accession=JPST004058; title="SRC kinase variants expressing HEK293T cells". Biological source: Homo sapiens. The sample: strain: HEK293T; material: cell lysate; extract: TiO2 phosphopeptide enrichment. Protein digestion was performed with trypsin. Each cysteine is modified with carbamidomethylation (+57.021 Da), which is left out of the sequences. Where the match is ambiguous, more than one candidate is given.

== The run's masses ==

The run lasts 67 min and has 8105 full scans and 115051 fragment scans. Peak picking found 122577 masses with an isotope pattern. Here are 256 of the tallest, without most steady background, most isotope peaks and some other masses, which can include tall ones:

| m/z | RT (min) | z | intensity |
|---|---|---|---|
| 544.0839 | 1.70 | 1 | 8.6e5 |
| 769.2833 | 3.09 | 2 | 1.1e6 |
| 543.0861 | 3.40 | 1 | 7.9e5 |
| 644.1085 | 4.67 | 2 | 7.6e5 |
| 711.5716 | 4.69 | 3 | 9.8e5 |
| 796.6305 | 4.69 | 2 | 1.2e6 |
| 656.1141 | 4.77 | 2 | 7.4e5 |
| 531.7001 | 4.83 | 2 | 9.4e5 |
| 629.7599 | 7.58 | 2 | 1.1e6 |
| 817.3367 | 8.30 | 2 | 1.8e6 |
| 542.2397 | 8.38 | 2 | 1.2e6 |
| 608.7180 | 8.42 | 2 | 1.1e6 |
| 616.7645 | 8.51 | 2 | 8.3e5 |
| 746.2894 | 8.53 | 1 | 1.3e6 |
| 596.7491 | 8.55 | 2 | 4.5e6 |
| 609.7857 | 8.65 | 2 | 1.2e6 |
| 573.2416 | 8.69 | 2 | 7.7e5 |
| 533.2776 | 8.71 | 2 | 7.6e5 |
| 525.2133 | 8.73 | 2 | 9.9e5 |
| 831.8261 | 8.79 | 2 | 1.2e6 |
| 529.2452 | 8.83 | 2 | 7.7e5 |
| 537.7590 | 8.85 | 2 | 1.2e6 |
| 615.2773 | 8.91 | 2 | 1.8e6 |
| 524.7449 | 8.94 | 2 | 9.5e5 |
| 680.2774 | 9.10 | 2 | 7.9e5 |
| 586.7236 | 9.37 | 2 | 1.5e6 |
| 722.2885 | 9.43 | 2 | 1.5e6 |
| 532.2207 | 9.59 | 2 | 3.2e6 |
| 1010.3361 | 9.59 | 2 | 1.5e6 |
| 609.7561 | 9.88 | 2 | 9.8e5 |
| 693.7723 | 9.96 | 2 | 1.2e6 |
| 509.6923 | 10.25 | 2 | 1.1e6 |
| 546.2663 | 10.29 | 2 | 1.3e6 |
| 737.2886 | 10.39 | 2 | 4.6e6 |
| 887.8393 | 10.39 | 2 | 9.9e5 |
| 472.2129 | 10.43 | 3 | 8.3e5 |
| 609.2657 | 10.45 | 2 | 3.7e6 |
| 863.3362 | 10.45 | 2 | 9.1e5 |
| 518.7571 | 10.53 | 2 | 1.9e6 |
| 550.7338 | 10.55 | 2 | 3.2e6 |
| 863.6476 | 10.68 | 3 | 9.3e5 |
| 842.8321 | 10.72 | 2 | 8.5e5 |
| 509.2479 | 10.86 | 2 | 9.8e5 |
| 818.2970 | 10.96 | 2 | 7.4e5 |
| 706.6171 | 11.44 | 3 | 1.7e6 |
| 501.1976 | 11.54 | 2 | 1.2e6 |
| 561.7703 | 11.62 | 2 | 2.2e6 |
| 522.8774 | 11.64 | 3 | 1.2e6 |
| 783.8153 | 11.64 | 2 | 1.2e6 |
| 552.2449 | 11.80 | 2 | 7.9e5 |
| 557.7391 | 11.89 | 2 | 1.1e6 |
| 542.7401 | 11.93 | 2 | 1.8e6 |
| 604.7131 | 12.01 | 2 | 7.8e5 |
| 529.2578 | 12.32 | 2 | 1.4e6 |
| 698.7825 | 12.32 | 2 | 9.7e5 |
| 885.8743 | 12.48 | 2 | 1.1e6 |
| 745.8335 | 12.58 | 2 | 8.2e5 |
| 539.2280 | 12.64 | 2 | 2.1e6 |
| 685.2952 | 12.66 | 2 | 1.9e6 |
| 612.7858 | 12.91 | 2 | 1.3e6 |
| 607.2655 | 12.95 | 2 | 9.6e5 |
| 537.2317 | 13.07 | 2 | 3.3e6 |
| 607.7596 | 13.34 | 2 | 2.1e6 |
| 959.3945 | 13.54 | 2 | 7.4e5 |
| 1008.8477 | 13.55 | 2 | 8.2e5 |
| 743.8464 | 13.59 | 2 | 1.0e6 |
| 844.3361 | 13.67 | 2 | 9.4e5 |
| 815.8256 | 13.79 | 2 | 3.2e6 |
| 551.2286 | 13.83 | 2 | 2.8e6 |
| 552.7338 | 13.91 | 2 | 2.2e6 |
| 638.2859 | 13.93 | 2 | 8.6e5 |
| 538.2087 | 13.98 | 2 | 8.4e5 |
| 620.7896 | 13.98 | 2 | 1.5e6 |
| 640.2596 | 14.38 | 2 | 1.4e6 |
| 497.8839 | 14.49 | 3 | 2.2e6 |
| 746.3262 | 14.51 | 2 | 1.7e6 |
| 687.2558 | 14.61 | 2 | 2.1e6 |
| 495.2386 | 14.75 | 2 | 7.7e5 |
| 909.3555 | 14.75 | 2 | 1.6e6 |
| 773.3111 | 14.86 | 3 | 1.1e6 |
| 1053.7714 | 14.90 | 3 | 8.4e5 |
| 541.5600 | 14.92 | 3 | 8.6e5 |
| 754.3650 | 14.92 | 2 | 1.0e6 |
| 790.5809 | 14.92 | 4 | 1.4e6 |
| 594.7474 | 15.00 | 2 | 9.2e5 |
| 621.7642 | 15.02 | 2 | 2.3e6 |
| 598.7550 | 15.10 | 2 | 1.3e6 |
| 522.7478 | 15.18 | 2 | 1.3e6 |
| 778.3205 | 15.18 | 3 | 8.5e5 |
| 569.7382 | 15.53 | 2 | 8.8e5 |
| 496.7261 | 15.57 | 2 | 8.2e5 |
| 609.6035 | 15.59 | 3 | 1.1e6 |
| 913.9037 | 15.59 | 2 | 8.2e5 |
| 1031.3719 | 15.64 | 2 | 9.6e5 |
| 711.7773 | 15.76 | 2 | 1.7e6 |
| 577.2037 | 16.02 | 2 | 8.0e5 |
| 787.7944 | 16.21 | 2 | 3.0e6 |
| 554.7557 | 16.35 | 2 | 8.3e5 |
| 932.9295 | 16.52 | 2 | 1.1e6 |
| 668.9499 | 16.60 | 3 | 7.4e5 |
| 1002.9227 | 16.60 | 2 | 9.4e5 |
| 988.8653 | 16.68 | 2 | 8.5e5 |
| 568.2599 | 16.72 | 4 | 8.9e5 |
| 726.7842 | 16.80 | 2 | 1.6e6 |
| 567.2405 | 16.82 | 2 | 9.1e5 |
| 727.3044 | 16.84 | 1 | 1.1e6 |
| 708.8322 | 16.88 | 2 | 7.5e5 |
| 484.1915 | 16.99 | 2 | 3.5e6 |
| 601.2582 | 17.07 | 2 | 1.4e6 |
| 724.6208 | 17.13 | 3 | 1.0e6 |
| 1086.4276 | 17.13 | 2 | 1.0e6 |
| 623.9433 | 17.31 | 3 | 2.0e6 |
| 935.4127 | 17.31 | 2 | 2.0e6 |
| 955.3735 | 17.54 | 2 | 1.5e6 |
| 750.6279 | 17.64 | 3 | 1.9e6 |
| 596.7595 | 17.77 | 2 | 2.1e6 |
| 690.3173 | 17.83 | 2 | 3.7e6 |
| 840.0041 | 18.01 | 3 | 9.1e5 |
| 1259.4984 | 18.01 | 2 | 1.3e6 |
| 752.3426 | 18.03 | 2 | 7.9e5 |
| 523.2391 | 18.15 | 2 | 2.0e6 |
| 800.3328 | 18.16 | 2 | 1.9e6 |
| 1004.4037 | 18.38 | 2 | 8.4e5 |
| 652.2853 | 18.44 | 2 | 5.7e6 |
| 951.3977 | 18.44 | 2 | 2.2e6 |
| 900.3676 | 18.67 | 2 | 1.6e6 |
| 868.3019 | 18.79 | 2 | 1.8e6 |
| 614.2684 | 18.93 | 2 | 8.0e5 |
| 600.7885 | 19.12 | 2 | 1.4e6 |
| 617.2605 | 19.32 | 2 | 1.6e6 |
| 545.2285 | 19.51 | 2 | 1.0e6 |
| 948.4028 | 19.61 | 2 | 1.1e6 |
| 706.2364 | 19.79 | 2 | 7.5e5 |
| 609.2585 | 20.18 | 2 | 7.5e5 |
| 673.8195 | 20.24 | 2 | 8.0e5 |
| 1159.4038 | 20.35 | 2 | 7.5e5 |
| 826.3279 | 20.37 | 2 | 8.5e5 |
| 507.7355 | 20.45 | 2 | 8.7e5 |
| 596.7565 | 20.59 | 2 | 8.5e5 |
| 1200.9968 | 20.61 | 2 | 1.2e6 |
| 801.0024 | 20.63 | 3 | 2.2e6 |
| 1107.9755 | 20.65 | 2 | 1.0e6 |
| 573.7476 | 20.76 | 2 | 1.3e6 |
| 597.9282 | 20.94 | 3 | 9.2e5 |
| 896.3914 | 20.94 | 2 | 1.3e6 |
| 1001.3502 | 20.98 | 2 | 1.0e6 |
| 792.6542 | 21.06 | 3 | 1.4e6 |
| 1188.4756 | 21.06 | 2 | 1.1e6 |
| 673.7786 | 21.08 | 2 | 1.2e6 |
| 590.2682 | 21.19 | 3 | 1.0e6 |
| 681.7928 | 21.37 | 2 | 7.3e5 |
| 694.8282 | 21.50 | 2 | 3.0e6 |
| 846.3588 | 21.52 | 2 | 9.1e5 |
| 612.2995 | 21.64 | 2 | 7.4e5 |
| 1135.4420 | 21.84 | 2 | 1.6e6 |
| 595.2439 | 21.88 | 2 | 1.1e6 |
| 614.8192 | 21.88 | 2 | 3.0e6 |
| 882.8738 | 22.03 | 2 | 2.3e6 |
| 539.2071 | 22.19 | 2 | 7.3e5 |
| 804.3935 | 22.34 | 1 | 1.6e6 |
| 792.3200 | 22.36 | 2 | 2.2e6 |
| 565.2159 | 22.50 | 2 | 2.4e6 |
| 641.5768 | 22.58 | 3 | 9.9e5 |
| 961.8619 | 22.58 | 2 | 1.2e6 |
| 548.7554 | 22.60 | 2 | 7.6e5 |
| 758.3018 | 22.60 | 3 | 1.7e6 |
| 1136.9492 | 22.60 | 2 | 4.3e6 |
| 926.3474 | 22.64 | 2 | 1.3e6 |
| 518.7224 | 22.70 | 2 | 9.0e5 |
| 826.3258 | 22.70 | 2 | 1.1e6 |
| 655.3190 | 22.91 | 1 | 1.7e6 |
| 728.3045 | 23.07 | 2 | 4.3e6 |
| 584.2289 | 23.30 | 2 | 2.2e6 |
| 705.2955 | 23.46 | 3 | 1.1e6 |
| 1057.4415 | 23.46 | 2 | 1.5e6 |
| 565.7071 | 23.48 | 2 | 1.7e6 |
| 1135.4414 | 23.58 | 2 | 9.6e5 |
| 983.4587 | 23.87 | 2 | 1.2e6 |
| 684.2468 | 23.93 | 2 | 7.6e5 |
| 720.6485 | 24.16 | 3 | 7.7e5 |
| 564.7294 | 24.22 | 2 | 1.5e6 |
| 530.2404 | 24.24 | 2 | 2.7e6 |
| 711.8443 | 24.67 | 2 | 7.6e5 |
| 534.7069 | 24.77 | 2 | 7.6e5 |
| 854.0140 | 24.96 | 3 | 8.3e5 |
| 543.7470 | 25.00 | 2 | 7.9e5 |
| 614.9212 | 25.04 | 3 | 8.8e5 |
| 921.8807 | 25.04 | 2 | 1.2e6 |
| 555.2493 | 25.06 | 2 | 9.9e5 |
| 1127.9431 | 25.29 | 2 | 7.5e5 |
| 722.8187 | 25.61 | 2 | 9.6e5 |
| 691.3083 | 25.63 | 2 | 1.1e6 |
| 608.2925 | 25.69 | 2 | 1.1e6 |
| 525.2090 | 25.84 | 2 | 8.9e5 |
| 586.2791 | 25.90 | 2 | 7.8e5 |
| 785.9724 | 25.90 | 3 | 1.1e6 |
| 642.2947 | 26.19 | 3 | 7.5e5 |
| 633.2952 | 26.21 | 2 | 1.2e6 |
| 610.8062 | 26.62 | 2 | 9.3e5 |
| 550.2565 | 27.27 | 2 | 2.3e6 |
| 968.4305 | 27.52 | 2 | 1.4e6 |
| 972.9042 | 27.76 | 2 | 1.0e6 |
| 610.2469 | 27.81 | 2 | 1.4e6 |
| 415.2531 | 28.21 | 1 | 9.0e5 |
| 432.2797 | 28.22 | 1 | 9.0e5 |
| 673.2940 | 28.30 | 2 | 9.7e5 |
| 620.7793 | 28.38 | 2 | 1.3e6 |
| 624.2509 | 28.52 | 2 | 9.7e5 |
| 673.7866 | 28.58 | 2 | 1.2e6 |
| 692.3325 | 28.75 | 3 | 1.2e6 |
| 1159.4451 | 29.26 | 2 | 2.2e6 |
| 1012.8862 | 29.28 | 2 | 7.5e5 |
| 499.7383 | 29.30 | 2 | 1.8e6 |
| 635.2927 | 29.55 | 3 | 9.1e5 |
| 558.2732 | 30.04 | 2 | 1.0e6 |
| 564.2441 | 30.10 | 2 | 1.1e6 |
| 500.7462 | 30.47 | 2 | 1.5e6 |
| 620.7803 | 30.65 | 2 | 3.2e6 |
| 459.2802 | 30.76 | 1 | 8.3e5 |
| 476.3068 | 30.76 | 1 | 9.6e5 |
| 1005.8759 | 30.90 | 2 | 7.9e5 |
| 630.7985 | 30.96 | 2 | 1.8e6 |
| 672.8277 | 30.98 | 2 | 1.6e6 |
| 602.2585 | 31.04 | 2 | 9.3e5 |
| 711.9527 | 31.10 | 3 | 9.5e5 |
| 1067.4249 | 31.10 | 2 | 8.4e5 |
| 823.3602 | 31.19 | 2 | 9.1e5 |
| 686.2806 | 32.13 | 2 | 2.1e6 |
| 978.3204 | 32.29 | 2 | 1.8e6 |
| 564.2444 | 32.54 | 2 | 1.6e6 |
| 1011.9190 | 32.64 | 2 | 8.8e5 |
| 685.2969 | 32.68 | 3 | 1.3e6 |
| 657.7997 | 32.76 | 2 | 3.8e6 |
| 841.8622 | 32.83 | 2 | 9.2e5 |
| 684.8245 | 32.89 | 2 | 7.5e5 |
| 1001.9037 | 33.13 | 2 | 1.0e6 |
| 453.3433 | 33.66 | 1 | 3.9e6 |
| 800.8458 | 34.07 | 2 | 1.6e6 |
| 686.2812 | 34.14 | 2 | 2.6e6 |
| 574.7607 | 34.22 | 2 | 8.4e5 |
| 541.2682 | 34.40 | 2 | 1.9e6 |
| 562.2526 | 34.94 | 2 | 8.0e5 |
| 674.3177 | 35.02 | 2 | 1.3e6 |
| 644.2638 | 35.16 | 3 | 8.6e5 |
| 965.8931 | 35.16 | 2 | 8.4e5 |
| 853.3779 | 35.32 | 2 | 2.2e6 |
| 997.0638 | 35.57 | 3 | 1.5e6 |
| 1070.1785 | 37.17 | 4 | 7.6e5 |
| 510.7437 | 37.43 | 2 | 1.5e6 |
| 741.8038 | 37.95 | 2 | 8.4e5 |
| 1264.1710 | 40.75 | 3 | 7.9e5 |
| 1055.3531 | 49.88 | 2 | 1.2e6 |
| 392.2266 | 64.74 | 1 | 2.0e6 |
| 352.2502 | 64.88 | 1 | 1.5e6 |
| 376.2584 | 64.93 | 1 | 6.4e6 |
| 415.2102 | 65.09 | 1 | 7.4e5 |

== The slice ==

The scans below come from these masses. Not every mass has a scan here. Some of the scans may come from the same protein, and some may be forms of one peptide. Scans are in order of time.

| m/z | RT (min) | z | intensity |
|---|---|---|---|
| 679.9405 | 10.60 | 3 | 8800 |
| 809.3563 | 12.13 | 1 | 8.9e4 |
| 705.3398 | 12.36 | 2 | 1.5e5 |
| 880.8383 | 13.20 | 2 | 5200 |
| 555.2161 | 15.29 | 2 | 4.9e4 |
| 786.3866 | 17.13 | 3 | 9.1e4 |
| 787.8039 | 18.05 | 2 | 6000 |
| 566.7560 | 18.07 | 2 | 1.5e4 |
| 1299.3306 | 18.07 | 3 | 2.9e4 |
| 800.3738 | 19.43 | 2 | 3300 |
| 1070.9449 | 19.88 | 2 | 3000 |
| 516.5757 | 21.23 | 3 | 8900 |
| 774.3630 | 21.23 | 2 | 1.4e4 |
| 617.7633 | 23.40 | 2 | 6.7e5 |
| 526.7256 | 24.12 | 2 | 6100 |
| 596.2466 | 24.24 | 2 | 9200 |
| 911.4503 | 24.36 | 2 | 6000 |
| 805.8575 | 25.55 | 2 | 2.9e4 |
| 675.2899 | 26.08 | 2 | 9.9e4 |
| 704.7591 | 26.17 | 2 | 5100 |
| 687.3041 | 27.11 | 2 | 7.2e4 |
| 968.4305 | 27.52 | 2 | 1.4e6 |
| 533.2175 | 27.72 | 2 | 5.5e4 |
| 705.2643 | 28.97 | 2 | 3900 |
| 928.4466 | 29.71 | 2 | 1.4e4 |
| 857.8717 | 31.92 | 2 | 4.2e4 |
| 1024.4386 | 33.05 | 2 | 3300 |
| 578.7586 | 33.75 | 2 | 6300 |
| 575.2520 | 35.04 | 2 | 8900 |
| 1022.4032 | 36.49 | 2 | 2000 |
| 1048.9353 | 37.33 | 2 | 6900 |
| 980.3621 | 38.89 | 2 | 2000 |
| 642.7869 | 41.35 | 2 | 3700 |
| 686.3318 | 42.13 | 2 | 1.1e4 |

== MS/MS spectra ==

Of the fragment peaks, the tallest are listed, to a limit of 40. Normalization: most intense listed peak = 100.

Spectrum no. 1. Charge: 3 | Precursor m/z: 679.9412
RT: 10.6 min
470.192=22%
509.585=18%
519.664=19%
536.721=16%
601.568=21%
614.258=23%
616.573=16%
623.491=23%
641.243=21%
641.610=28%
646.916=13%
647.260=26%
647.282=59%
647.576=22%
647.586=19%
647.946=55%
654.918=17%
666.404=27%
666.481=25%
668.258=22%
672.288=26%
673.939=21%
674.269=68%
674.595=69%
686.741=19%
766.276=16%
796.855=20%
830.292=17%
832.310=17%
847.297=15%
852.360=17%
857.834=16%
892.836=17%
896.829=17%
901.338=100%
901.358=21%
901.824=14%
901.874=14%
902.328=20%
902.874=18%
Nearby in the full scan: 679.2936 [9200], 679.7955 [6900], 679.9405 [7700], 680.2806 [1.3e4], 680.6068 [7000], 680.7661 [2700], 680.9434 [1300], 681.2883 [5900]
Best match: VHSGERPY(+79.97)ACEHCEAR 90%
Source protein: Zinc finger protein 689 (ZNF689, Q96CS4)
Fragment assignments: 901.338 y14++, 674.269 precursor-NH3+++, 647.282 precursor-H3PO4+++, 672.288 y5, 673.939 precursor-H2O+++, 686.741 y10++, 832.310 b13++, 892.836 y14-NH3++, 896.829 b14++, 857.834 y13++, 646.916 y15+++

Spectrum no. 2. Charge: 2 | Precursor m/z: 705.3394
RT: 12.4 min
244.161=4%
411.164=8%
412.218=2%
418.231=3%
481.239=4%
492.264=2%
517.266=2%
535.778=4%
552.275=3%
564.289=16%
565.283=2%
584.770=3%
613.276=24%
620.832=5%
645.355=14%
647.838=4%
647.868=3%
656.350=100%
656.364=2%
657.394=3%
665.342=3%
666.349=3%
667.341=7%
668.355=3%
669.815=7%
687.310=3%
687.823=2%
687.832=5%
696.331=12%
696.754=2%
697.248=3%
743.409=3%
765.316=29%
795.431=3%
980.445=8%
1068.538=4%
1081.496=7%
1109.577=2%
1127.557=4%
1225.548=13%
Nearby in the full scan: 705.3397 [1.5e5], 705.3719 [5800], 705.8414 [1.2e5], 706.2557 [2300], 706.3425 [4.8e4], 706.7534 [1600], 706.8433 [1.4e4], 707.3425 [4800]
Best match: AIGSTSKPQES(+79.97)PK 99%
Source protein: DNA repair protein XRCC1 (XRCC1, P18887)
Fragment assignments: 656.350 precursor-H3PO4++, 765.316 y6, 613.276 y11++, 564.289 y11-H3PO4++, 645.355 b7, 1225.548 y11, 696.331 precursor-H2O++, 411.164 y3, 980.445 y8, 669.815 y12++, 1081.496 y9, 667.341 y6-H3PO4, 620.832 y12-H3PO4++, 535.778 y10-H3PO4++, 1068.538 b11-H3PO4, 1127.557 y11-H3PO4, 584.770 y10++, 795.431 y7-H3PO4, 412.218 b5-H2O, 492.264 y9-H3PO4++, 517.266 b6

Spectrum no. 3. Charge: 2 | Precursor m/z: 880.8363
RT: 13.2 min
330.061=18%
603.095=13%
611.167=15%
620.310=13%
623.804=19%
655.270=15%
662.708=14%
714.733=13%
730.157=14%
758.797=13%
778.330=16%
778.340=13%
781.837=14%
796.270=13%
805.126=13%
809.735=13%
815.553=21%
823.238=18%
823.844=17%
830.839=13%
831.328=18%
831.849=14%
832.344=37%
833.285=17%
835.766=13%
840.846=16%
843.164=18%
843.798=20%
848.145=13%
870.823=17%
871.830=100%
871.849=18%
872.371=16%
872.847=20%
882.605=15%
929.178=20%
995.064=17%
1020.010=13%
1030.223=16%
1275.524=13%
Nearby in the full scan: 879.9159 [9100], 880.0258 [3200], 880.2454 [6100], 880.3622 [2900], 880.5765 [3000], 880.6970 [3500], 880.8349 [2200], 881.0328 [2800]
Best match: EDGSSKS(+79.97)PDCPVCSR 55%
Source protein: E3 ubiquitin-protein transferase MAEA (MAEA, Q7L5Y9), if the peptide is right
Fragment assignments: 871.830 precursor-H2O++, 778.330 y6, 831.849 precursor-H3PO4++, 758.797 y13++

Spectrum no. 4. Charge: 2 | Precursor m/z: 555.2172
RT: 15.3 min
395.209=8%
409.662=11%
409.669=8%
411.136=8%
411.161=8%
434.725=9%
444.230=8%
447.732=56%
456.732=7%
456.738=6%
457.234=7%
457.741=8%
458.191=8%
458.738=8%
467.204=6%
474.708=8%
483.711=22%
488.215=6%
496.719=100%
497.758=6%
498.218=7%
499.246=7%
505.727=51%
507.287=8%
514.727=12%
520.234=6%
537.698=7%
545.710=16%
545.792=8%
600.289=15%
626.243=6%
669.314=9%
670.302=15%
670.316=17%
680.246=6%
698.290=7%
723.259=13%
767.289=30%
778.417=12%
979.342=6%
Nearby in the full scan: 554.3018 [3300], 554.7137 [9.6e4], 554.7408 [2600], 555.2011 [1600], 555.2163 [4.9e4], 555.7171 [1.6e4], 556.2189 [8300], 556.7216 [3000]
Best match: HDGTSNS(+79.97)PSK 35%; or HDGTS(+79.97)NSPSK 20%; or HDGTSNSPS(+79.97)K 5%
Source protein: Zinc finger protein 800 (ZNF800, Q2TB10), if the peptide is right
Fragment assignments for the first candidate: 411.161 b4

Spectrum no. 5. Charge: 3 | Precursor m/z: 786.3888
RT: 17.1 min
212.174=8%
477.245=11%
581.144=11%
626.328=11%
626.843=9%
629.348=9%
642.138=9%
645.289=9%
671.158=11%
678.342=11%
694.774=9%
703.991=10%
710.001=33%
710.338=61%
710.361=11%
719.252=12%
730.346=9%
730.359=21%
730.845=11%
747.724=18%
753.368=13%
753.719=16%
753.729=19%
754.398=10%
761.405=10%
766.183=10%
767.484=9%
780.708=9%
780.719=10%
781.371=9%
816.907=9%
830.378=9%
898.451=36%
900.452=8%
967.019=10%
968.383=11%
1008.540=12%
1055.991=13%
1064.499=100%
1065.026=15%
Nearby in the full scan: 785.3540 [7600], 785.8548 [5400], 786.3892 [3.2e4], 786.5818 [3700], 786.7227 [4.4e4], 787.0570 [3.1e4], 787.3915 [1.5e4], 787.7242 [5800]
Best match: TKPTQAAGPSS(+79.97)PQKPPTPEETK 45%; or TKPTQAAGPS(+79.97)SPQKPPTPEETK 15%
Source protein: DNA repair protein XRCC1 (XRCC1, P18887), if the peptide is right
Fragment assignments for the first candidate: 1064.499 y20++, 710.338 y20+++ isotope, 898.451 y8, 710.001 y20+++, 753.729 precursor-H3PO4+++, 1055.991 y20-NH3++, 1008.540 y9-H2O, 730.845 b14++ isotope, 626.328 y11++, 730.346 b14++, 816.907 y16-H3PO4++, 780.708 precursor-NH3+++, 830.378 y15++

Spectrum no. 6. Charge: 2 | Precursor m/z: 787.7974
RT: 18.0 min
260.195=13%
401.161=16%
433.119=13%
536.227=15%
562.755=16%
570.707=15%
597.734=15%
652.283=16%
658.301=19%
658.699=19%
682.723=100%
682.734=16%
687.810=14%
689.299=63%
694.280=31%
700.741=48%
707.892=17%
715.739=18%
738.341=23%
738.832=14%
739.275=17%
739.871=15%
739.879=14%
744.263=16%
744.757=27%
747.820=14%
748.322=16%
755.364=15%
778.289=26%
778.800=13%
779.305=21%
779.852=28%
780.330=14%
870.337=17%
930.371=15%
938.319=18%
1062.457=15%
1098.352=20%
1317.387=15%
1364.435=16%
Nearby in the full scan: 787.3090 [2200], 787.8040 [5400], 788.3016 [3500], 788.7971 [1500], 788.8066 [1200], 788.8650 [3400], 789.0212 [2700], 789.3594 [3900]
Best match: PIHECCY(+79.97)CDIK 99%
Source protein: Sacsin (SACS, Q9NZJ4)
Fragment assignments: 682.723 y9++, 778.289 y5, 779.305 b6-H2O, 1098.352 y7, 938.319 y6, 739.275 y10++, 1364.435 y9, 778.800 precursor-H2O++, 260.195 y2

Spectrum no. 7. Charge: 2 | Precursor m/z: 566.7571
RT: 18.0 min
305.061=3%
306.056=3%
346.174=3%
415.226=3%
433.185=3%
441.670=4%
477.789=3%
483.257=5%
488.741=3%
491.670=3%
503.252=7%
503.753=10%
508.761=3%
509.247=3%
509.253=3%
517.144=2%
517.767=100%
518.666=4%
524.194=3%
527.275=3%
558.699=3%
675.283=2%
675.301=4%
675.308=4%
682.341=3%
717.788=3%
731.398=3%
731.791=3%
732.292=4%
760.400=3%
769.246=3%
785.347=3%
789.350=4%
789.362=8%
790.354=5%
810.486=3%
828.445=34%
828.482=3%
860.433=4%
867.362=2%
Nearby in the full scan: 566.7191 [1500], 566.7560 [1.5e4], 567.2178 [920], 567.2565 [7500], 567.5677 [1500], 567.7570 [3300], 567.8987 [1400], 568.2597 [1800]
Best match: S(+79.97)HPELENVK 99%
Source protein: Bromodomain and WD repeat-containing protein 1 (BRWD1, Q9NSI6)
Fragment assignments: 517.767 precursor-H3PO4++, 828.445 y7, 483.257 y8++, 789.350 b7-H3PO4, 675.308 b6-H3PO4, 305.061 b2, 731.398 y6, 433.185 b4-H3PO4, 682.341 PELENV internal

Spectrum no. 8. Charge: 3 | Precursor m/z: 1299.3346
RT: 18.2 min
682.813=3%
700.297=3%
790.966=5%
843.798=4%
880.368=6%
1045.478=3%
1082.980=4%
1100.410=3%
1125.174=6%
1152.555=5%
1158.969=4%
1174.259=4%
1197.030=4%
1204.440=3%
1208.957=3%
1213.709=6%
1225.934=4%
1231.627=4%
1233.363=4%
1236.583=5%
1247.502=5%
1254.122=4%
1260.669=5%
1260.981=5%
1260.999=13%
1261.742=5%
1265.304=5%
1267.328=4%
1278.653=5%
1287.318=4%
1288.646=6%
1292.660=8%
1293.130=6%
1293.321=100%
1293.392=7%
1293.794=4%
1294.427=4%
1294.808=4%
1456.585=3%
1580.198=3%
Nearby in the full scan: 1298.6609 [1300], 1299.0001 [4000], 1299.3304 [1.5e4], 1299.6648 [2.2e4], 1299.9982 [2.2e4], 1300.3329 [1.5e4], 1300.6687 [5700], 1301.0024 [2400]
Best match: none found

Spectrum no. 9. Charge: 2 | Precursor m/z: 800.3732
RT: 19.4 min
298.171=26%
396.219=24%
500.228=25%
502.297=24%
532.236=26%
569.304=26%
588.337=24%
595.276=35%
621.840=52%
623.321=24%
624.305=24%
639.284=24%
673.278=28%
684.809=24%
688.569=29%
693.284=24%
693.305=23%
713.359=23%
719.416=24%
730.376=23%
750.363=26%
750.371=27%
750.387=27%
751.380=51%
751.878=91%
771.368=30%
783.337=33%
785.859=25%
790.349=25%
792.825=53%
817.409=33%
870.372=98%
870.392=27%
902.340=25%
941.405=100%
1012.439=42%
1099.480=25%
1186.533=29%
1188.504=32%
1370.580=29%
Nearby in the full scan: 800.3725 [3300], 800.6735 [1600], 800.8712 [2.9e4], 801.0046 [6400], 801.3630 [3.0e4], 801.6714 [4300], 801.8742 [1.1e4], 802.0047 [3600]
Best match: TLQASSAASSAS(+79.97)PVSR 65%; or TLQASSAASSASPVS(+79.97)R 15%
Source protein: DNA repair protein XRCC1 (XRCC1, P18887), if the peptide is right
Fragment assignments for the first candidate: 941.405 y9, 870.372 y8, 751.878 precursor-H3PO4++ isotope, 751.380 precursor-H3PO4++, 1012.439 y10, 783.337 y7, 817.409 b9, 1186.533 y12, 1099.480 y11, 396.219 b4-H2O, 693.305 y14++, 730.376 b8, 713.359 b8-NH3

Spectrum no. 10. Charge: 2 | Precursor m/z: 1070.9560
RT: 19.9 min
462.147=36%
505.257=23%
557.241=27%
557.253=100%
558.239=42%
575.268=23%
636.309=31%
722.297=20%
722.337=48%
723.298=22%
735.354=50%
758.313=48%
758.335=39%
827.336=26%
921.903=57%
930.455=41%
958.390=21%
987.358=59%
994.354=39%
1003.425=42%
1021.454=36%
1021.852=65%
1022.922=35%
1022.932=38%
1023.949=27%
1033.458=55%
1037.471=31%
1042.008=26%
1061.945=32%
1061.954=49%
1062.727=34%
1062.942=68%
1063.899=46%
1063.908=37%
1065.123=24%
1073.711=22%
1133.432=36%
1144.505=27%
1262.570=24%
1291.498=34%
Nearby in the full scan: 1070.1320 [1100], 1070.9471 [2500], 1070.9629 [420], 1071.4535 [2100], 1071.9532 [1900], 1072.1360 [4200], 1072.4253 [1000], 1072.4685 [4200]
Best match: TY(+79.97)LVNSSDSGSSQTESPSSK 90%
Source protein: KATNB1-like protein 1 (KATNBL1, Q9H079)
Fragment assignments: 735.354 y7, 758.313 b6, 1061.945 precursor-H2O++, 1037.471 y10, 557.241 b4, 827.336 b7-H2O, 505.257 y5

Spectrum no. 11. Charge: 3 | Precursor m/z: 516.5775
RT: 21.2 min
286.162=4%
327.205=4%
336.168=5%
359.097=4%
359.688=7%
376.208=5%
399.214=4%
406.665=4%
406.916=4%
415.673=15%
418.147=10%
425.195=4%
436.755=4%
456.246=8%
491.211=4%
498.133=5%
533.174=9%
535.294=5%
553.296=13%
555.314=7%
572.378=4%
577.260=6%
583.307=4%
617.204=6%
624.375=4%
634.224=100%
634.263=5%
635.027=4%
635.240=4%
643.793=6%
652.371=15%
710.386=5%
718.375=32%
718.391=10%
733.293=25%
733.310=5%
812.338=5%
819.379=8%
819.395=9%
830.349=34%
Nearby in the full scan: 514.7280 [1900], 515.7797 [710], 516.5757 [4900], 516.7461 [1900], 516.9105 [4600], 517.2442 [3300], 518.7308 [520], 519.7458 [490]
Best match: YVKPTEPVTDY(+79.97)R 90%
Source protein: RNA exonuclease 4 (REXO4, Q9GZR2)
Fragment assignments: 634.224 y4, 830.349 y6, 718.375 b6, 733.293 y5, 415.673 y6++, 418.147 y2, 533.174 y3, 456.246 KPTE internal, 359.688 b6++, 617.204 y4-NH3, 812.338 y6-H2O, 286.162 b5-H2O++, 327.205 KPT internal, 399.214 b7-H2O++, 406.665 y6-H2O++

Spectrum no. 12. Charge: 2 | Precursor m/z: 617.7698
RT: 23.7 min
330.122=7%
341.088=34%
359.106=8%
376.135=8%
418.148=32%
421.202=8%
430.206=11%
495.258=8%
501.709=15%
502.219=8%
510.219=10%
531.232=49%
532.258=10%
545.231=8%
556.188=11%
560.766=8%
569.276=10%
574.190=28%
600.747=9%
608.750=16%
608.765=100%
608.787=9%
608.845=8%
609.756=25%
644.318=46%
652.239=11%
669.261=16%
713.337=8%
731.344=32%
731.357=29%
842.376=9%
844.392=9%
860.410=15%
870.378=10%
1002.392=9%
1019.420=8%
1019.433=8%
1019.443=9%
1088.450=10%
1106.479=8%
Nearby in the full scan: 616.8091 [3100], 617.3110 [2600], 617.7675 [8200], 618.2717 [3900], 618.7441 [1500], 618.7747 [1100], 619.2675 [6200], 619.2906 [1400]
Best match: QSCQSLIY(+79.97)R 99%
Source protein: General transcription factor 3C polypeptide 4 (GTF3C4, Q9UKN8)
Fragment assignments: 608.765 precursor-H2O++, 531.232 y3, 644.318 y4, 731.344 y5, 418.148 y2, 574.190 b5-NH3, 501.709 y7-NH3++, 430.206 y6++, 1088.450 y8-H2O, 510.219 y7++, 1002.392 y7-NH3, 842.376 y6-NH3, 1019.433 y7, 421.202 y6-H2O++, 713.337 y5-H2O, 545.231 y8-NH3++, 1106.479 y8, 376.135 b3, 359.106 b3-NH3

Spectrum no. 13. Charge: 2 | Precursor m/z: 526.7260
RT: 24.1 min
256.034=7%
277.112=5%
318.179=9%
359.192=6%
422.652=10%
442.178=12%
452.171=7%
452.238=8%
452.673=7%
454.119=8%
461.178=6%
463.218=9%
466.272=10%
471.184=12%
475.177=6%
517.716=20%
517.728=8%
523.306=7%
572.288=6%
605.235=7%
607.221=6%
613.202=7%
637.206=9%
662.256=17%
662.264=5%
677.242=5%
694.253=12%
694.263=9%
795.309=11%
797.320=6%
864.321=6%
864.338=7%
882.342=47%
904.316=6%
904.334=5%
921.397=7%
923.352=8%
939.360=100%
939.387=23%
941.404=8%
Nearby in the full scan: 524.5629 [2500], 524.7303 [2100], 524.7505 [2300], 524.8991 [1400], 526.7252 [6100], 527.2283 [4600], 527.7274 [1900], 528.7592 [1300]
Best match: IGSTY(+79.97)FER 98%
Source protein: NEDD8-conjugating enzyme Ubc12 (UBE2M, P61081)
Fragment assignments: 939.360 y7, 882.342 y6, 517.716 precursor-H2O++, 795.309 y5, 694.263 y4, 461.178 y7-H2O++, 359.192 b4, 864.321 y6-H2O, 677.242 y4-NH3

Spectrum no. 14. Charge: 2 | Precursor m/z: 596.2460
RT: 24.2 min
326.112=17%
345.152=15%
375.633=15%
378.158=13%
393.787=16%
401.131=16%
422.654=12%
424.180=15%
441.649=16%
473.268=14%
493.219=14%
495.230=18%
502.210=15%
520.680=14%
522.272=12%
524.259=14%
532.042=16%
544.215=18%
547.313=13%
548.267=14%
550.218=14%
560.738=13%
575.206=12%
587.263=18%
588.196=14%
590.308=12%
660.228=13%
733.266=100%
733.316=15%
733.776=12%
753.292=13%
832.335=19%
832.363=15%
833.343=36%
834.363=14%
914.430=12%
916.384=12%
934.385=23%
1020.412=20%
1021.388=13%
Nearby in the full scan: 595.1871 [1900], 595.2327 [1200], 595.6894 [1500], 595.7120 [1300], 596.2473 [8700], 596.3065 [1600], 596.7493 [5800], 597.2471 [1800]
Best match: GNSTVY(+79.97)EWR 90%
Source protein: CDK5 regulatory subunit-associated protein 3 (CDK5RAP3, Q96JB5)
Fragment assignments: 733.266 y4, 1020.412 y7, 832.335 y5

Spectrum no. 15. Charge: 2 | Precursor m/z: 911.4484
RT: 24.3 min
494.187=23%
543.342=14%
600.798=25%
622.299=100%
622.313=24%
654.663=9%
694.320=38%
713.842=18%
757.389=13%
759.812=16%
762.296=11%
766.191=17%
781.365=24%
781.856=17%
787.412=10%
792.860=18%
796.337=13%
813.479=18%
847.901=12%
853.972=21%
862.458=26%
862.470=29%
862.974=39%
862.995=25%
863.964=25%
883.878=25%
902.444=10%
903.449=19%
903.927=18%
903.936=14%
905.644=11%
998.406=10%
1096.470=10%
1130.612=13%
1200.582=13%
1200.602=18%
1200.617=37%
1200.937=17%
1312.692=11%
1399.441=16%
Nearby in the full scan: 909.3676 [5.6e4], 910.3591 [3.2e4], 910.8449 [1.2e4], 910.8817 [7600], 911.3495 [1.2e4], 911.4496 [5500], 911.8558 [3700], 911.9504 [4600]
Best match: KT(+79.97)PSKPPAQLSPS(+79.97)VPK 35%; or KTPS(+79.97)KPPAQLSPS(+79.97)VPK 20%
Source protein: DNA repair protein XRCC1 (XRCC1, P18887), if the peptide is right
Fragment assignments for the first candidate: 622.299 b5, 694.320 y6, 862.458 precursor-H3PO4++, 600.798 y11++, 781.365 b14-NH3++, 1200.602 y11, 1312.692 b12, 902.444 precursor-H2O++

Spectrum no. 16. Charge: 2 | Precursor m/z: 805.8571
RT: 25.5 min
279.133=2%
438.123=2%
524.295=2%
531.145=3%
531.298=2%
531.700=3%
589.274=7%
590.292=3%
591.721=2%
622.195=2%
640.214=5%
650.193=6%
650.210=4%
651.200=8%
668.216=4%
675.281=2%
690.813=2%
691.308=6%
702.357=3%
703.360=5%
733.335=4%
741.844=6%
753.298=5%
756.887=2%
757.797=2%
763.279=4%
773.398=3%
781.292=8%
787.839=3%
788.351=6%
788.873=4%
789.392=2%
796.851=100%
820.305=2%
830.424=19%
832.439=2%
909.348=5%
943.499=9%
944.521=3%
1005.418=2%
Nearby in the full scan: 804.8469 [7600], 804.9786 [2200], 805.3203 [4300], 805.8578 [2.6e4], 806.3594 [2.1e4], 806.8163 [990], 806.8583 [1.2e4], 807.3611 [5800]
Best match: ETY(+79.97)GHLGALGCAGPK 90%
Source protein: Zinc finger protein 689 (ZNF689, Q96CS4)
Fragment assignments: 796.851 precursor-H2O++, 830.424 y9, 943.499 y10, 781.292 b6, 589.274 y6, 650.193 b5-H2O, 640.214 a5, 753.298 a6, 909.348 b8, 763.279 b6-H2O, 668.216 b5, 531.145 b4, 702.357 y7, 773.398 y8, 820.305 b7-H2O, 675.281 b13-H2O++, 690.813 y13++

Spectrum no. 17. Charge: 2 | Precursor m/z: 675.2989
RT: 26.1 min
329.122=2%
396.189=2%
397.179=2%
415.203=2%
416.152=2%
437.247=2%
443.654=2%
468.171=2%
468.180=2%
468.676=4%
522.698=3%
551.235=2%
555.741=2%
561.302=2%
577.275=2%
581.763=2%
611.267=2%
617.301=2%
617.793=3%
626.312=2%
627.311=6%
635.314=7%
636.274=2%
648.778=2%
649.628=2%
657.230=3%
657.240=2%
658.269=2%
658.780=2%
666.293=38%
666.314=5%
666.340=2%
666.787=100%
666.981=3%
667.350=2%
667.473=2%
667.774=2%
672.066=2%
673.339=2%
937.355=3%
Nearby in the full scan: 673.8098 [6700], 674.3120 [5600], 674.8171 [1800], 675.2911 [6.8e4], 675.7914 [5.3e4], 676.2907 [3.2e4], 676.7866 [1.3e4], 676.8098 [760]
Best match: QREFEEY(+79.97)IR 60%
Source protein: Transcription elongation regulator 1 (TCERG1, O14776), if the peptide is right
Fragment assignments: 666.787 precursor-NH3++, 666.293 precursor-H2O++, 522.698 b7-H2O++, 626.312 precursor-H3PO4++, 397.179 b3-NH3, 611.267 y8++

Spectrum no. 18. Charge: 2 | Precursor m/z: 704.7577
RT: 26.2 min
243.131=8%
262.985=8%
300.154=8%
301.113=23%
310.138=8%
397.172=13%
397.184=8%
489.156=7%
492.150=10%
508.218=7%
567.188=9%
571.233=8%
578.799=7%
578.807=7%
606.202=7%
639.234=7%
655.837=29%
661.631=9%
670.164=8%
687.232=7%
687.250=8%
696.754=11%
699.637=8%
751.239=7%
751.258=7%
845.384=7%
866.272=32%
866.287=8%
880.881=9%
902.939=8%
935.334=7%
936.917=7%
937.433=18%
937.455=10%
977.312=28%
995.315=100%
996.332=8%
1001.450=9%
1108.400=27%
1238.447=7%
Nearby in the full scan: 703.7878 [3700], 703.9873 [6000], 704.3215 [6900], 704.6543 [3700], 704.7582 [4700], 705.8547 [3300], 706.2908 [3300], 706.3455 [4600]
Best match: NGELEDY(+79.97)MSDR 99%
Source protein: DNA repair protein XRCC1 (XRCC1, P18887)
Fragment assignments: 995.315 y7, 866.272 y6, 977.312 y7-H2O, 1108.400 y8, 301.113 b3, 397.172 b4-NH3, 300.154 GEL internal, 243.131 EL internal, 489.156 y7-H2O++, 751.239 y5, 508.218 y4

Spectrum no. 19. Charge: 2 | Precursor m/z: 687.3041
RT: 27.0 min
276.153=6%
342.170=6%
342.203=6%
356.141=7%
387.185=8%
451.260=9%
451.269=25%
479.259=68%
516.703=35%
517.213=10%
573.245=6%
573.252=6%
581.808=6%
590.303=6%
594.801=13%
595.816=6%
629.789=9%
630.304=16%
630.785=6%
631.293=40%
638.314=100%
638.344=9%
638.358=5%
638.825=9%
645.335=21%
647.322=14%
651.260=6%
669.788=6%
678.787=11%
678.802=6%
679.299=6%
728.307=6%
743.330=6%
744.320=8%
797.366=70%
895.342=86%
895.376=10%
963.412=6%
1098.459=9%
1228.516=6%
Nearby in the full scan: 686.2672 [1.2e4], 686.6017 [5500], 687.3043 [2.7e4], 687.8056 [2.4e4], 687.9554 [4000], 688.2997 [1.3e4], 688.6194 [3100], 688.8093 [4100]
Best match: DLLHPS(+79.97)PEEEK 99%
Source protein: Small ribosomal subunit protein eS27 (RPS27, P42677)
Fragment assignments: 638.314 precursor-H3PO4++, 895.342 y7, 797.366 y7-H3PO4, 479.259 b4, 631.293 y5, 516.703 y8++, 645.335 b6-H3PO4, 678.787 precursor-NH3++, 517.213 y4-NH3, 1098.459 b9, 629.789 y10++, 387.185 y3-H2O, 342.203 b3, 573.245 y9++, 276.153 y2

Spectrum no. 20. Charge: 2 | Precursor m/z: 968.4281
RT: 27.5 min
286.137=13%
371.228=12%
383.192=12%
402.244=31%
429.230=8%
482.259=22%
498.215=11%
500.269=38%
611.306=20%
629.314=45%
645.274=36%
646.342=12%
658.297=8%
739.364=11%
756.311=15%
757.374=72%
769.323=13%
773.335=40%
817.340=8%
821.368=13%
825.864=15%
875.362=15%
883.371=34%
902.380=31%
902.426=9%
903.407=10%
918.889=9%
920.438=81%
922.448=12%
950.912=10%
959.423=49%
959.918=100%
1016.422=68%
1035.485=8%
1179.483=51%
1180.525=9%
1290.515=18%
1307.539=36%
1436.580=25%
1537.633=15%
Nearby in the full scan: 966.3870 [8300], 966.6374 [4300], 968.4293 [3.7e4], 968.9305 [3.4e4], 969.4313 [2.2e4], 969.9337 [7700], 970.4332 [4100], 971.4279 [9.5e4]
Best match: VADLTEQYNEQY(+79.97)GAVR 99%
Source protein: RNA-binding protein 4 (RBM4, Q9BWF3)
Fragment assignments: 959.918 precursor-NH3++, 920.438 b8, 757.374 b7, 1016.422 y8, 1179.483 y9, 959.423 precursor-H2O++, 629.314 b6, 773.335 y6, 500.269 b5, 645.274 y5, 1307.539 y10, 883.371 y14++, 402.244 y4, 902.380 y7, 1436.580 y11, 482.259 b5-H2O, 611.306 b6-H2O, 1290.515 y10-NH3, 825.864 y13++, 756.311 y6-NH3, 1537.633 y12, 286.137 b3, 769.323 y12++, 739.364 b7-H2O, 903.407 b8-NH3, 918.889 y15++, 902.426 b8-H2O, 817.340 y13-NH3++

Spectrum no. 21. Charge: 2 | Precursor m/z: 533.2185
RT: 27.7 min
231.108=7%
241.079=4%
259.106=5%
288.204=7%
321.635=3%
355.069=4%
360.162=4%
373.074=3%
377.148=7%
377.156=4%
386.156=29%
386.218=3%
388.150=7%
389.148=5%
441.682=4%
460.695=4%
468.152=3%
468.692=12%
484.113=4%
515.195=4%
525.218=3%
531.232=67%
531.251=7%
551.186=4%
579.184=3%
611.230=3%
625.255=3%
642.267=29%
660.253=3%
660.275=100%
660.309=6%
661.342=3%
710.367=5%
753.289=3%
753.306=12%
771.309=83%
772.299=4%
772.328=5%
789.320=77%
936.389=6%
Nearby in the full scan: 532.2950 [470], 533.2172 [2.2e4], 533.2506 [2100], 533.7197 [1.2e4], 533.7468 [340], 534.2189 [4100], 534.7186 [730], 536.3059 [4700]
Best match: EFEEY(+79.97)IR 99%
Source protein: Transcription elongation regulator 1 (TCERG1, O14776)
Fragment assignments: 660.275 y4, 771.309 y5-H2O, 789.320 y5, 531.232 y3, 642.267 y4-H2O, 386.156 y5-H2O++, 468.692 y6++, 388.150 b3-H2O, 288.204 y2, 936.389 y6, 259.106 b2-H2O, 772.299 y5-NH3, 321.635 y4-H2O++

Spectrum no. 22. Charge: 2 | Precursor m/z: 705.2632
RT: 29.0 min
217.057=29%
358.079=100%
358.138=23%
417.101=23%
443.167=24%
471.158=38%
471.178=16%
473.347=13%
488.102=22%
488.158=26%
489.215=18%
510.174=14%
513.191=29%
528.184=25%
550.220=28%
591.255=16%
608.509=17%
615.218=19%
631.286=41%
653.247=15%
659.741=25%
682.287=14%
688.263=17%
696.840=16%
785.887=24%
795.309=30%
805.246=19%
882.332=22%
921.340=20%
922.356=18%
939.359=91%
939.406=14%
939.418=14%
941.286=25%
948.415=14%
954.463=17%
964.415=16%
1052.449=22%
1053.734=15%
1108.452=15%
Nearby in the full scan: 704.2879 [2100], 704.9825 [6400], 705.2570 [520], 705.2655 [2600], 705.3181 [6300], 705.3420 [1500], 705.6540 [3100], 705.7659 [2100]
Relative to scan 13, this peptide measures about 357.07 Da heavier. The peaks in common include scan 13's y5, y6 and y7.
Best match: GGY(+79.97)IGSTY(+79.97)FER 85%
Source protein: NEDD8-conjugating enzyme Ubc12 (UBE2M, P61081)
Fragment assignments: 358.079 b3, 939.359 y7, 471.158 b4, 795.309 y5, 528.184 b5, 941.286 b8-H2O, 443.167 a4, 882.332 y6, 1052.449 y8, 921.340 y7-H2O, 615.218 b6, 510.174 b5-H2O

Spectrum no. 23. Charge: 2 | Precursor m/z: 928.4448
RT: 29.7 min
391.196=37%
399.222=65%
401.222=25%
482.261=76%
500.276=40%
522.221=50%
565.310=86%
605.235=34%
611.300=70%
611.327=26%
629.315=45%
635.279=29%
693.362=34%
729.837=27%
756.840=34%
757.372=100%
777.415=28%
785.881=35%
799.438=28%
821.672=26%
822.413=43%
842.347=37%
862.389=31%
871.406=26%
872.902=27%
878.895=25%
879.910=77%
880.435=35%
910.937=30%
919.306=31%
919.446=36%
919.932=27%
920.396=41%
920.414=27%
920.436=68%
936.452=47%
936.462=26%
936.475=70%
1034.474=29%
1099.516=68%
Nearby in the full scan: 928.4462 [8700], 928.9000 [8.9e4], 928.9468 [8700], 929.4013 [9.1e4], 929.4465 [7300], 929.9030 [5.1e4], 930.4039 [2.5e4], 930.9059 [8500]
Relative to scan 20, the neutral mass is about 79.97 Da lighter. Shared peaks include that scan's b5, b6, b7 and b8. Moved by the same mass: scan 20's y5 to 565.310, y6 to 693.362, y7 to 822.413, y8 to 936.452, y9 to 1099.516.
Best match: VADLTEQYNEQYGAVR 99%
Source protein: RNA-binding protein 4 (RBM4, Q9BWF3)
Fragment assignments: 757.372 b7, 565.310 y5, 482.261 b5-H2O, 611.300 b6-H2O, 1099.516 y9, 920.436 b8, 399.222 b4, 522.221 TEQY internal, 936.452 y8, 629.315 b6, 822.413 y7, 500.276 b5, 391.196 YGAV internal, 919.446 precursor-H2O++, 785.881 y13++, 693.362 y6, 1034.474 b9, 919.932 precursor-NH3++, 878.895 y15++

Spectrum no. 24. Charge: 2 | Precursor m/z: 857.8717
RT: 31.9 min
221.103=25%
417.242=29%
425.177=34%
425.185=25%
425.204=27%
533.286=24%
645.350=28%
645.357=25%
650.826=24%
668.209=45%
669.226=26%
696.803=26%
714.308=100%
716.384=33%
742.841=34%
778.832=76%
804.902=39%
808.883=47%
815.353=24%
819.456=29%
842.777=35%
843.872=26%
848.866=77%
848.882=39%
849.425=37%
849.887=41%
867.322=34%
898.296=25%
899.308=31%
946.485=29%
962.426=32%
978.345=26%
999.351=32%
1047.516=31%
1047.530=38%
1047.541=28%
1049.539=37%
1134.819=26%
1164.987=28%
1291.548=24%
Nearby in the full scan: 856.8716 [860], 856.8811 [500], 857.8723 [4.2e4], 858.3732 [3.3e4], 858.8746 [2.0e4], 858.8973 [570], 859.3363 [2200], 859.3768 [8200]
Best match: SAEHY(+79.97)TETALDEIR 99%
Source protein: SRSF protein kinase 1 (SRPK1, Q96SB4)
Fragment assignments: 714.308 y11++, 848.866 precursor-H2O++, 778.832 y12++, 808.883 precursor-H3PO4++, 668.209 b5, 1047.530 y9, 425.177 b4, 716.384 y6, 999.351 b8, 946.485 y8, 417.242 y3, 645.357 y5, 898.296 b7

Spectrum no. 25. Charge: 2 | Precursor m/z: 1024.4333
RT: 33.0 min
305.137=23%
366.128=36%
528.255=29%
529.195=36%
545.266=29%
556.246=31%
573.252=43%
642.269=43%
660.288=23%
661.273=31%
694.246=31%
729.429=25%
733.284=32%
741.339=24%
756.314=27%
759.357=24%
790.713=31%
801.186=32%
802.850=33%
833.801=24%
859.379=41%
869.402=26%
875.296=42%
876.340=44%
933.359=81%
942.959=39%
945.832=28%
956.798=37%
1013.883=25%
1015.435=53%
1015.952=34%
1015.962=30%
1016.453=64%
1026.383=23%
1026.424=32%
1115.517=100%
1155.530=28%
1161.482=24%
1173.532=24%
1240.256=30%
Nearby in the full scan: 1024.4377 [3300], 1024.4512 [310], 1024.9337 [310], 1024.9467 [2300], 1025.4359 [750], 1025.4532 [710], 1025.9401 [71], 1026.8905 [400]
Best match: SQDLESVQEVGGSY(+79.97)WQR 85%
Source protein: HEAT repeat-containing protein 1 (HEATR1, Q9H583)
Fragment assignments: 1115.517 b10, 933.359 y7, 1016.453 b9, 1015.435 precursor-H2O++, 876.340 y6, 642.269 b6-H2O, 573.252 b5, 859.379 y14++, 802.850 y13++, 1155.530 b11-NH3, 869.402 b8-H2O, 741.339 b7-H2O, 1161.482 y9, 759.357 b7, 660.288 b6

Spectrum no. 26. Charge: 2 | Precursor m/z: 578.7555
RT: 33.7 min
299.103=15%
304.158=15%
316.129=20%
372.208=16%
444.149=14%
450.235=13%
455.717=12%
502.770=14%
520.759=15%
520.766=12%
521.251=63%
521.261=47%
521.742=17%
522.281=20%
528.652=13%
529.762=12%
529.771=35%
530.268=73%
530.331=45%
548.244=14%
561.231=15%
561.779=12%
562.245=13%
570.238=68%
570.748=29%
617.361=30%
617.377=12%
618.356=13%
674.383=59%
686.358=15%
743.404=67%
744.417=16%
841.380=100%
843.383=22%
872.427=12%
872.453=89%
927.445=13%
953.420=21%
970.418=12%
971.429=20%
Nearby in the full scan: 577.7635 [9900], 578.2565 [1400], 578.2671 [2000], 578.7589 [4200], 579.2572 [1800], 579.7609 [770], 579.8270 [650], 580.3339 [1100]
Best match: WES(+79.97)GSLLER 99%
Source protein: Transcription elongation regulator 1 (TCERG1, O14776)
Fragment assignments: 841.380 y7, 872.453 y8-H3PO4, 570.238 precursor-NH3++, 743.404 y7-H3PO4, 674.383 y6, 530.331 y4, 529.771 precursor-H3PO4++, 617.361 y5, 316.129 b2, 372.208 y7-H3PO4++, 304.158 y2, 970.418 y8

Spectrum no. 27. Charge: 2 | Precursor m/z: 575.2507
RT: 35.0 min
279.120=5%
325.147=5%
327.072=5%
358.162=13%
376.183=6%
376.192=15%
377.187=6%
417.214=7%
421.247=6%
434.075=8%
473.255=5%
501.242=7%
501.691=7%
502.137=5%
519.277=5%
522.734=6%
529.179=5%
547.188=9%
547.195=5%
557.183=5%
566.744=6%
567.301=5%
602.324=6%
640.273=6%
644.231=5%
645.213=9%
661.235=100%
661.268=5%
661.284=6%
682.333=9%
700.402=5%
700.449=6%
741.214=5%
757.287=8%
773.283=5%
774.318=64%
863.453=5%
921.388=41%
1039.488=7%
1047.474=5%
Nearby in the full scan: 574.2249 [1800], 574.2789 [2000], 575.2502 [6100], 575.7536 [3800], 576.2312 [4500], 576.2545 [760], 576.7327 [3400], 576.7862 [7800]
Best match: DLFINEY(+79.97)R 99%
Source protein: Anaphase-promoting complex subunit 2 (ANAPC2, Q9UJX6)
Fragment assignments: 661.235 y4, 774.318 y5, 921.388 y6, 547.188 y3, 757.287 y5-NH3, 566.744 precursor-NH3++, 376.183 b3, 529.179 y3-H2O

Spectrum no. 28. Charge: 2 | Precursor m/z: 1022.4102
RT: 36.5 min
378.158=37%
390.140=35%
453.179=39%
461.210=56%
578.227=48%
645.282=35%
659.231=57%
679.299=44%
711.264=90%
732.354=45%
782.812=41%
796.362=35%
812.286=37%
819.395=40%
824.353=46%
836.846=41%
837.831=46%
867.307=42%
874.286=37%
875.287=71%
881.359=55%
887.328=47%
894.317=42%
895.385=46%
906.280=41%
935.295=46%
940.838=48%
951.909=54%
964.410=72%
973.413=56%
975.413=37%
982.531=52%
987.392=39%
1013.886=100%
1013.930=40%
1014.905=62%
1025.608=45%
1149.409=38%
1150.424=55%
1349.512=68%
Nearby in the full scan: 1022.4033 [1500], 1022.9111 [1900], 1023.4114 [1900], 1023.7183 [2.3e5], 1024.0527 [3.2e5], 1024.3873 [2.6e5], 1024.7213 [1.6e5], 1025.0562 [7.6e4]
Best match: ALSMYEEAFQNTS(+79.97)DSDR 45%; or ALSMYEEAFQNTSDS(+79.97)DR 35%; or ALSMYEEAFQNT(+79.97)SDSDR 10%
Source protein: Nuclear pore complex protein Nup98-Nup96 (NUP98, P52948)
Fragment assignments for the first candidate: 1013.886 precursor-NH3++, 1349.512 y11, 973.413 precursor-H3PO4++, 881.359 y15-H3PO4++, 895.385 b8, 824.353 b7, 837.831 y14-H3PO4++, 1149.409 y9, 874.286 y7, 812.286 y13-H2O++

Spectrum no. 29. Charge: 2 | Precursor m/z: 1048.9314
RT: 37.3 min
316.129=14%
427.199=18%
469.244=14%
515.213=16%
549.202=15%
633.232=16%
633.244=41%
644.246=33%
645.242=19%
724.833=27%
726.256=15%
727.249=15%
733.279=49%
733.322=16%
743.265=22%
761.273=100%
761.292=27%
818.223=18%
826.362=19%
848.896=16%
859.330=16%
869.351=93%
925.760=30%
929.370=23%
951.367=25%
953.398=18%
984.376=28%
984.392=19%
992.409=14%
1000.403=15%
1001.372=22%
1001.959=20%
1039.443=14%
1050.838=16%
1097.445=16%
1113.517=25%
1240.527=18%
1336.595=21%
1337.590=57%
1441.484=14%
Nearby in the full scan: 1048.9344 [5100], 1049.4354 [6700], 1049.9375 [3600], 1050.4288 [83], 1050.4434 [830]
Best match: NTDDWEPAALDPQEY(+79.97)PR 99%
Source protein: Zinc finger protein 689 (ZNF689, Q96CS4)
Fragment assignments: 761.273 b6, 869.351 y6, 733.279 a6, 644.246 y4, 984.376 y7, 929.370 b8, 743.265 b6-H2O, 1336.595 y11, 826.362 y13++, 733.322 y12++, 1000.403 b9

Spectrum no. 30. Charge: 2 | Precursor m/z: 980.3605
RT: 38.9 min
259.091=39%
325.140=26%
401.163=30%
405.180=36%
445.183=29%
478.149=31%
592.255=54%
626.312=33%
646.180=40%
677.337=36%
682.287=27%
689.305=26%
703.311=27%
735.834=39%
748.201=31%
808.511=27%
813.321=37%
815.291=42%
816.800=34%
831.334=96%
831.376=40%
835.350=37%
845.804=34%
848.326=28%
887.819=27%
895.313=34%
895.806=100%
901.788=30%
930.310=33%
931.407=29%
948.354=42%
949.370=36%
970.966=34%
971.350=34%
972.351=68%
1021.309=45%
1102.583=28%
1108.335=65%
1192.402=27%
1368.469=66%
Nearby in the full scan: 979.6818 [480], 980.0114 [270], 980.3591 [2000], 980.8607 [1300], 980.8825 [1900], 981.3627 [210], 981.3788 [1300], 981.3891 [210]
Best match: GLCNFLM(+15.99)SDEEY(+79.97)DDR 99%
Source protein: General transcription factor 3C polypeptide 4 (GTF3C4, Q9UKN8)
Fragment assignments: 1368.469 y10, 1108.335 y8, 592.255 b5, 1021.309 y7, 815.291 y12++, 835.350 b7-NH3, 405.180 y3, 971.350 precursor-H2O++, 895.313 y13++, 445.183 b4

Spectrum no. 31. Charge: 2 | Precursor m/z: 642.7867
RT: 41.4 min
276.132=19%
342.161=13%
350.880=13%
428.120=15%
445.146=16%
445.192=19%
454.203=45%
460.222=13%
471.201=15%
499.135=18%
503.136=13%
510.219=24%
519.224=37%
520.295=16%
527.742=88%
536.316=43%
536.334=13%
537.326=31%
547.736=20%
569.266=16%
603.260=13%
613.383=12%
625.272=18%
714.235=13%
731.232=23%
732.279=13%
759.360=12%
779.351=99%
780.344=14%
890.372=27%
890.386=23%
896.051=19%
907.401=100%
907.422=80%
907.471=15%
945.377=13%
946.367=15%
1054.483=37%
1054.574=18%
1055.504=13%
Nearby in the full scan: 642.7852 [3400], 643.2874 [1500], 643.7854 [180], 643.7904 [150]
Best match: ETFQY(+79.97)TLFR 99%
Source protein: Protein arginine N-methyltransferase 9 (PRMT9, Q6P2P2)
Fragment assignments: 907.401 y6, 779.351 y5, 527.742 y7++, 454.203 y6++, 536.316 y4, 1054.483 y7, 519.224 y7-NH3++, 731.232 b5-H2O, 890.386 y6-NH3, 276.132 FQ internal, 569.266 y8-H2O++, 946.367 b7-NH3, 945.377 b7-H2O

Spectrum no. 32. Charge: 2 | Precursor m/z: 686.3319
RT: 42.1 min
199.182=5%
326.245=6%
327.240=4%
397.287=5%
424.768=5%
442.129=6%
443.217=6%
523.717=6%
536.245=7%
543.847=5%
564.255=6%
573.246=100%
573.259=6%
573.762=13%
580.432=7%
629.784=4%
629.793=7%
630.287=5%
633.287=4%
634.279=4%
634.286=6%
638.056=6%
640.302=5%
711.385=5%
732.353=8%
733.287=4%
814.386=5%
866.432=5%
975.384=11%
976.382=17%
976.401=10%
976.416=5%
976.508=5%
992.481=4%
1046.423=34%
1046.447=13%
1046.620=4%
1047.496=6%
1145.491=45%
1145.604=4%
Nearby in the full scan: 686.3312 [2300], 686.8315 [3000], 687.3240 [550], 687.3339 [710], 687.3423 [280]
Best match: LIVAY(+79.97)VDDLDR 99%
Source protein: Transcription elongation regulator 1 (TCERG1, O14776)
Fragment assignments: 573.246 y9++, 1145.491 y9, 1046.423 y8, 975.384 y7, 732.353 y6, 629.793 y10++, 326.245 b3, 523.717 y8++, 443.217 VDDL internal, 640.302 b5, 199.182 a2, 397.287 b4, 633.287 y5

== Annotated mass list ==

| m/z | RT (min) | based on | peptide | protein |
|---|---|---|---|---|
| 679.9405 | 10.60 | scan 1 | VHSGERPY(+79.97)ACEHCEAR | ZNF689 |
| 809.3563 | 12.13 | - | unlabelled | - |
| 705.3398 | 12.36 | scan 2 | AIGSTSKPQES(+79.97)PK | XRCC1 |
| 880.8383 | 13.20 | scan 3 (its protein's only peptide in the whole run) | EDGSSKS(+79.97)PDCPVCSR (uncertain) | MAEA, if the peptide is right (rests on one peptide) |
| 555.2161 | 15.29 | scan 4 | HDGTSNS(+79.97)PSK (only a guess) | ZNF800, if the peptide is right |
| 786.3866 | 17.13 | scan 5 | TKPTQAAGPSS(+79.97)PQKPPTPEETK (only a guess) | XRCC1, if the peptide is right |
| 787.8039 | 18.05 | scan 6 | PIHECCY(+79.97)CDIK | SACS |
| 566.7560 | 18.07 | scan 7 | S(+79.97)HPELENVK | BRWD1 |
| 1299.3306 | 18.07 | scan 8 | unlabelled | - |
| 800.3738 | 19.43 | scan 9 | TLQASSAASSAS(+79.97)PVSR (uncertain) | XRCC1, if the peptide is right |
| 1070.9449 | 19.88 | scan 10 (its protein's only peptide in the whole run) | TY(+79.97)LVNSSDSGSSQTESPSSK | KATNBL1 (rests on one peptide) |
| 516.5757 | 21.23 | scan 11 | YVKPTEPVTDY(+79.97)R | REXO4 |
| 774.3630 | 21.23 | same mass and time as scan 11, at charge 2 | YVKPTEPVTDY(+79.97)R | REXO4 |
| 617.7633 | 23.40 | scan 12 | QSCQSLIY(+79.97)R | GTF3C4 |
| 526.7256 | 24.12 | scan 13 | IGSTY(+79.97)FER | UBE2M |
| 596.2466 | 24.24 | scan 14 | GNSTVY(+79.97)EWR | CDK5RAP3 |
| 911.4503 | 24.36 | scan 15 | KT(+79.97)PSKPPAQLSPS(+79.97)VPK (only a guess) | XRCC1, if the peptide is right |
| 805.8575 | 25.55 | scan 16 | ETY(+79.97)GHLGALGCAGPK | ZNF689 |
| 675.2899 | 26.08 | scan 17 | QREFEEY(+79.97)IR (uncertain) | TCERG1, if the peptide is right |
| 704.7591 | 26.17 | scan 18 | NGELEDY(+79.97)MSDR | XRCC1 |
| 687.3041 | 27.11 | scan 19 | DLLHPS(+79.97)PEEEK | RPS27 |
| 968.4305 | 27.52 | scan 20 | VADLTEQYNEQY(+79.97)GAVR | RBM4 |
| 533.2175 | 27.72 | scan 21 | EFEEY(+79.97)IR | TCERG1 |
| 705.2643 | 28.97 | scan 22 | GGY(+79.97)IGSTY(+79.97)FER | UBE2M |
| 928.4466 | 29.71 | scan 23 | VADLTEQYNEQYGAVR | RBM4 |
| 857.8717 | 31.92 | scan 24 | SAEHY(+79.97)TETALDEIR | SRPK1 |
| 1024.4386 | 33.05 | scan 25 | SQDLESVQEVGGSY(+79.97)WQR | HEATR1 |
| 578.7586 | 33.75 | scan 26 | WES(+79.97)GSLLER | TCERG1 |
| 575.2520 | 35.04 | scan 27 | DLFINEY(+79.97)R | ANAPC2 |
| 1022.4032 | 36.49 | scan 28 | ALSMYEEAFQNTS(+79.97)DSDR (site uncertain) | NUP98 |
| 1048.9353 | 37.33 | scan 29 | NTDDWEPAALDPQEY(+79.97)PR | ZNF689 |
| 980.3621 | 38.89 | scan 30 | GLCNFLM(+15.99)SDEEY(+79.97)DDR | GTF3C4 |
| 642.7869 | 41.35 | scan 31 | ETFQY(+79.97)TLFR | PRMT9 |
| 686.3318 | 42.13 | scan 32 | LIVAY(+79.97)VDDLDR | TCERG1 |

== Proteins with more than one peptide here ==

- Scans 1, 16 and 29: 3 peptides of Zinc finger protein 689 (ZNF689, Q96CS4). These scans cover residues 60-74, 84-100 and 338-353 of its 500 residues.
- Scans 2 and 18: 2 peptides of DNA repair protein XRCC1 (XRCC1, P18887). These scans cover residues 231-243 and 570-580 of its 633 residues. Scans 5, 9 and 15 may belong here too.
- Scans 12 and 30: 2 peptides of General transcription factor 3C polypeptide 4 (GTF3C4, Q9UKN8). These scans cover residues 711-725 and 778-786 of its 822 residues.
- Scans 13 and 22: 2 peptides of NEDD8-conjugating enzyme Ubc12 (UBE2M, P61081). These scans cover residues 170-180 of its 183 residues.
- Scans 21, 26 and 32: 3 peptides of Transcription elongation regulator 1 (TCERG1, O14776). These scans cover residues 931-939, 1003-1009 and 1070-1080 of its 1098 residues. Scan 17 may belong here too.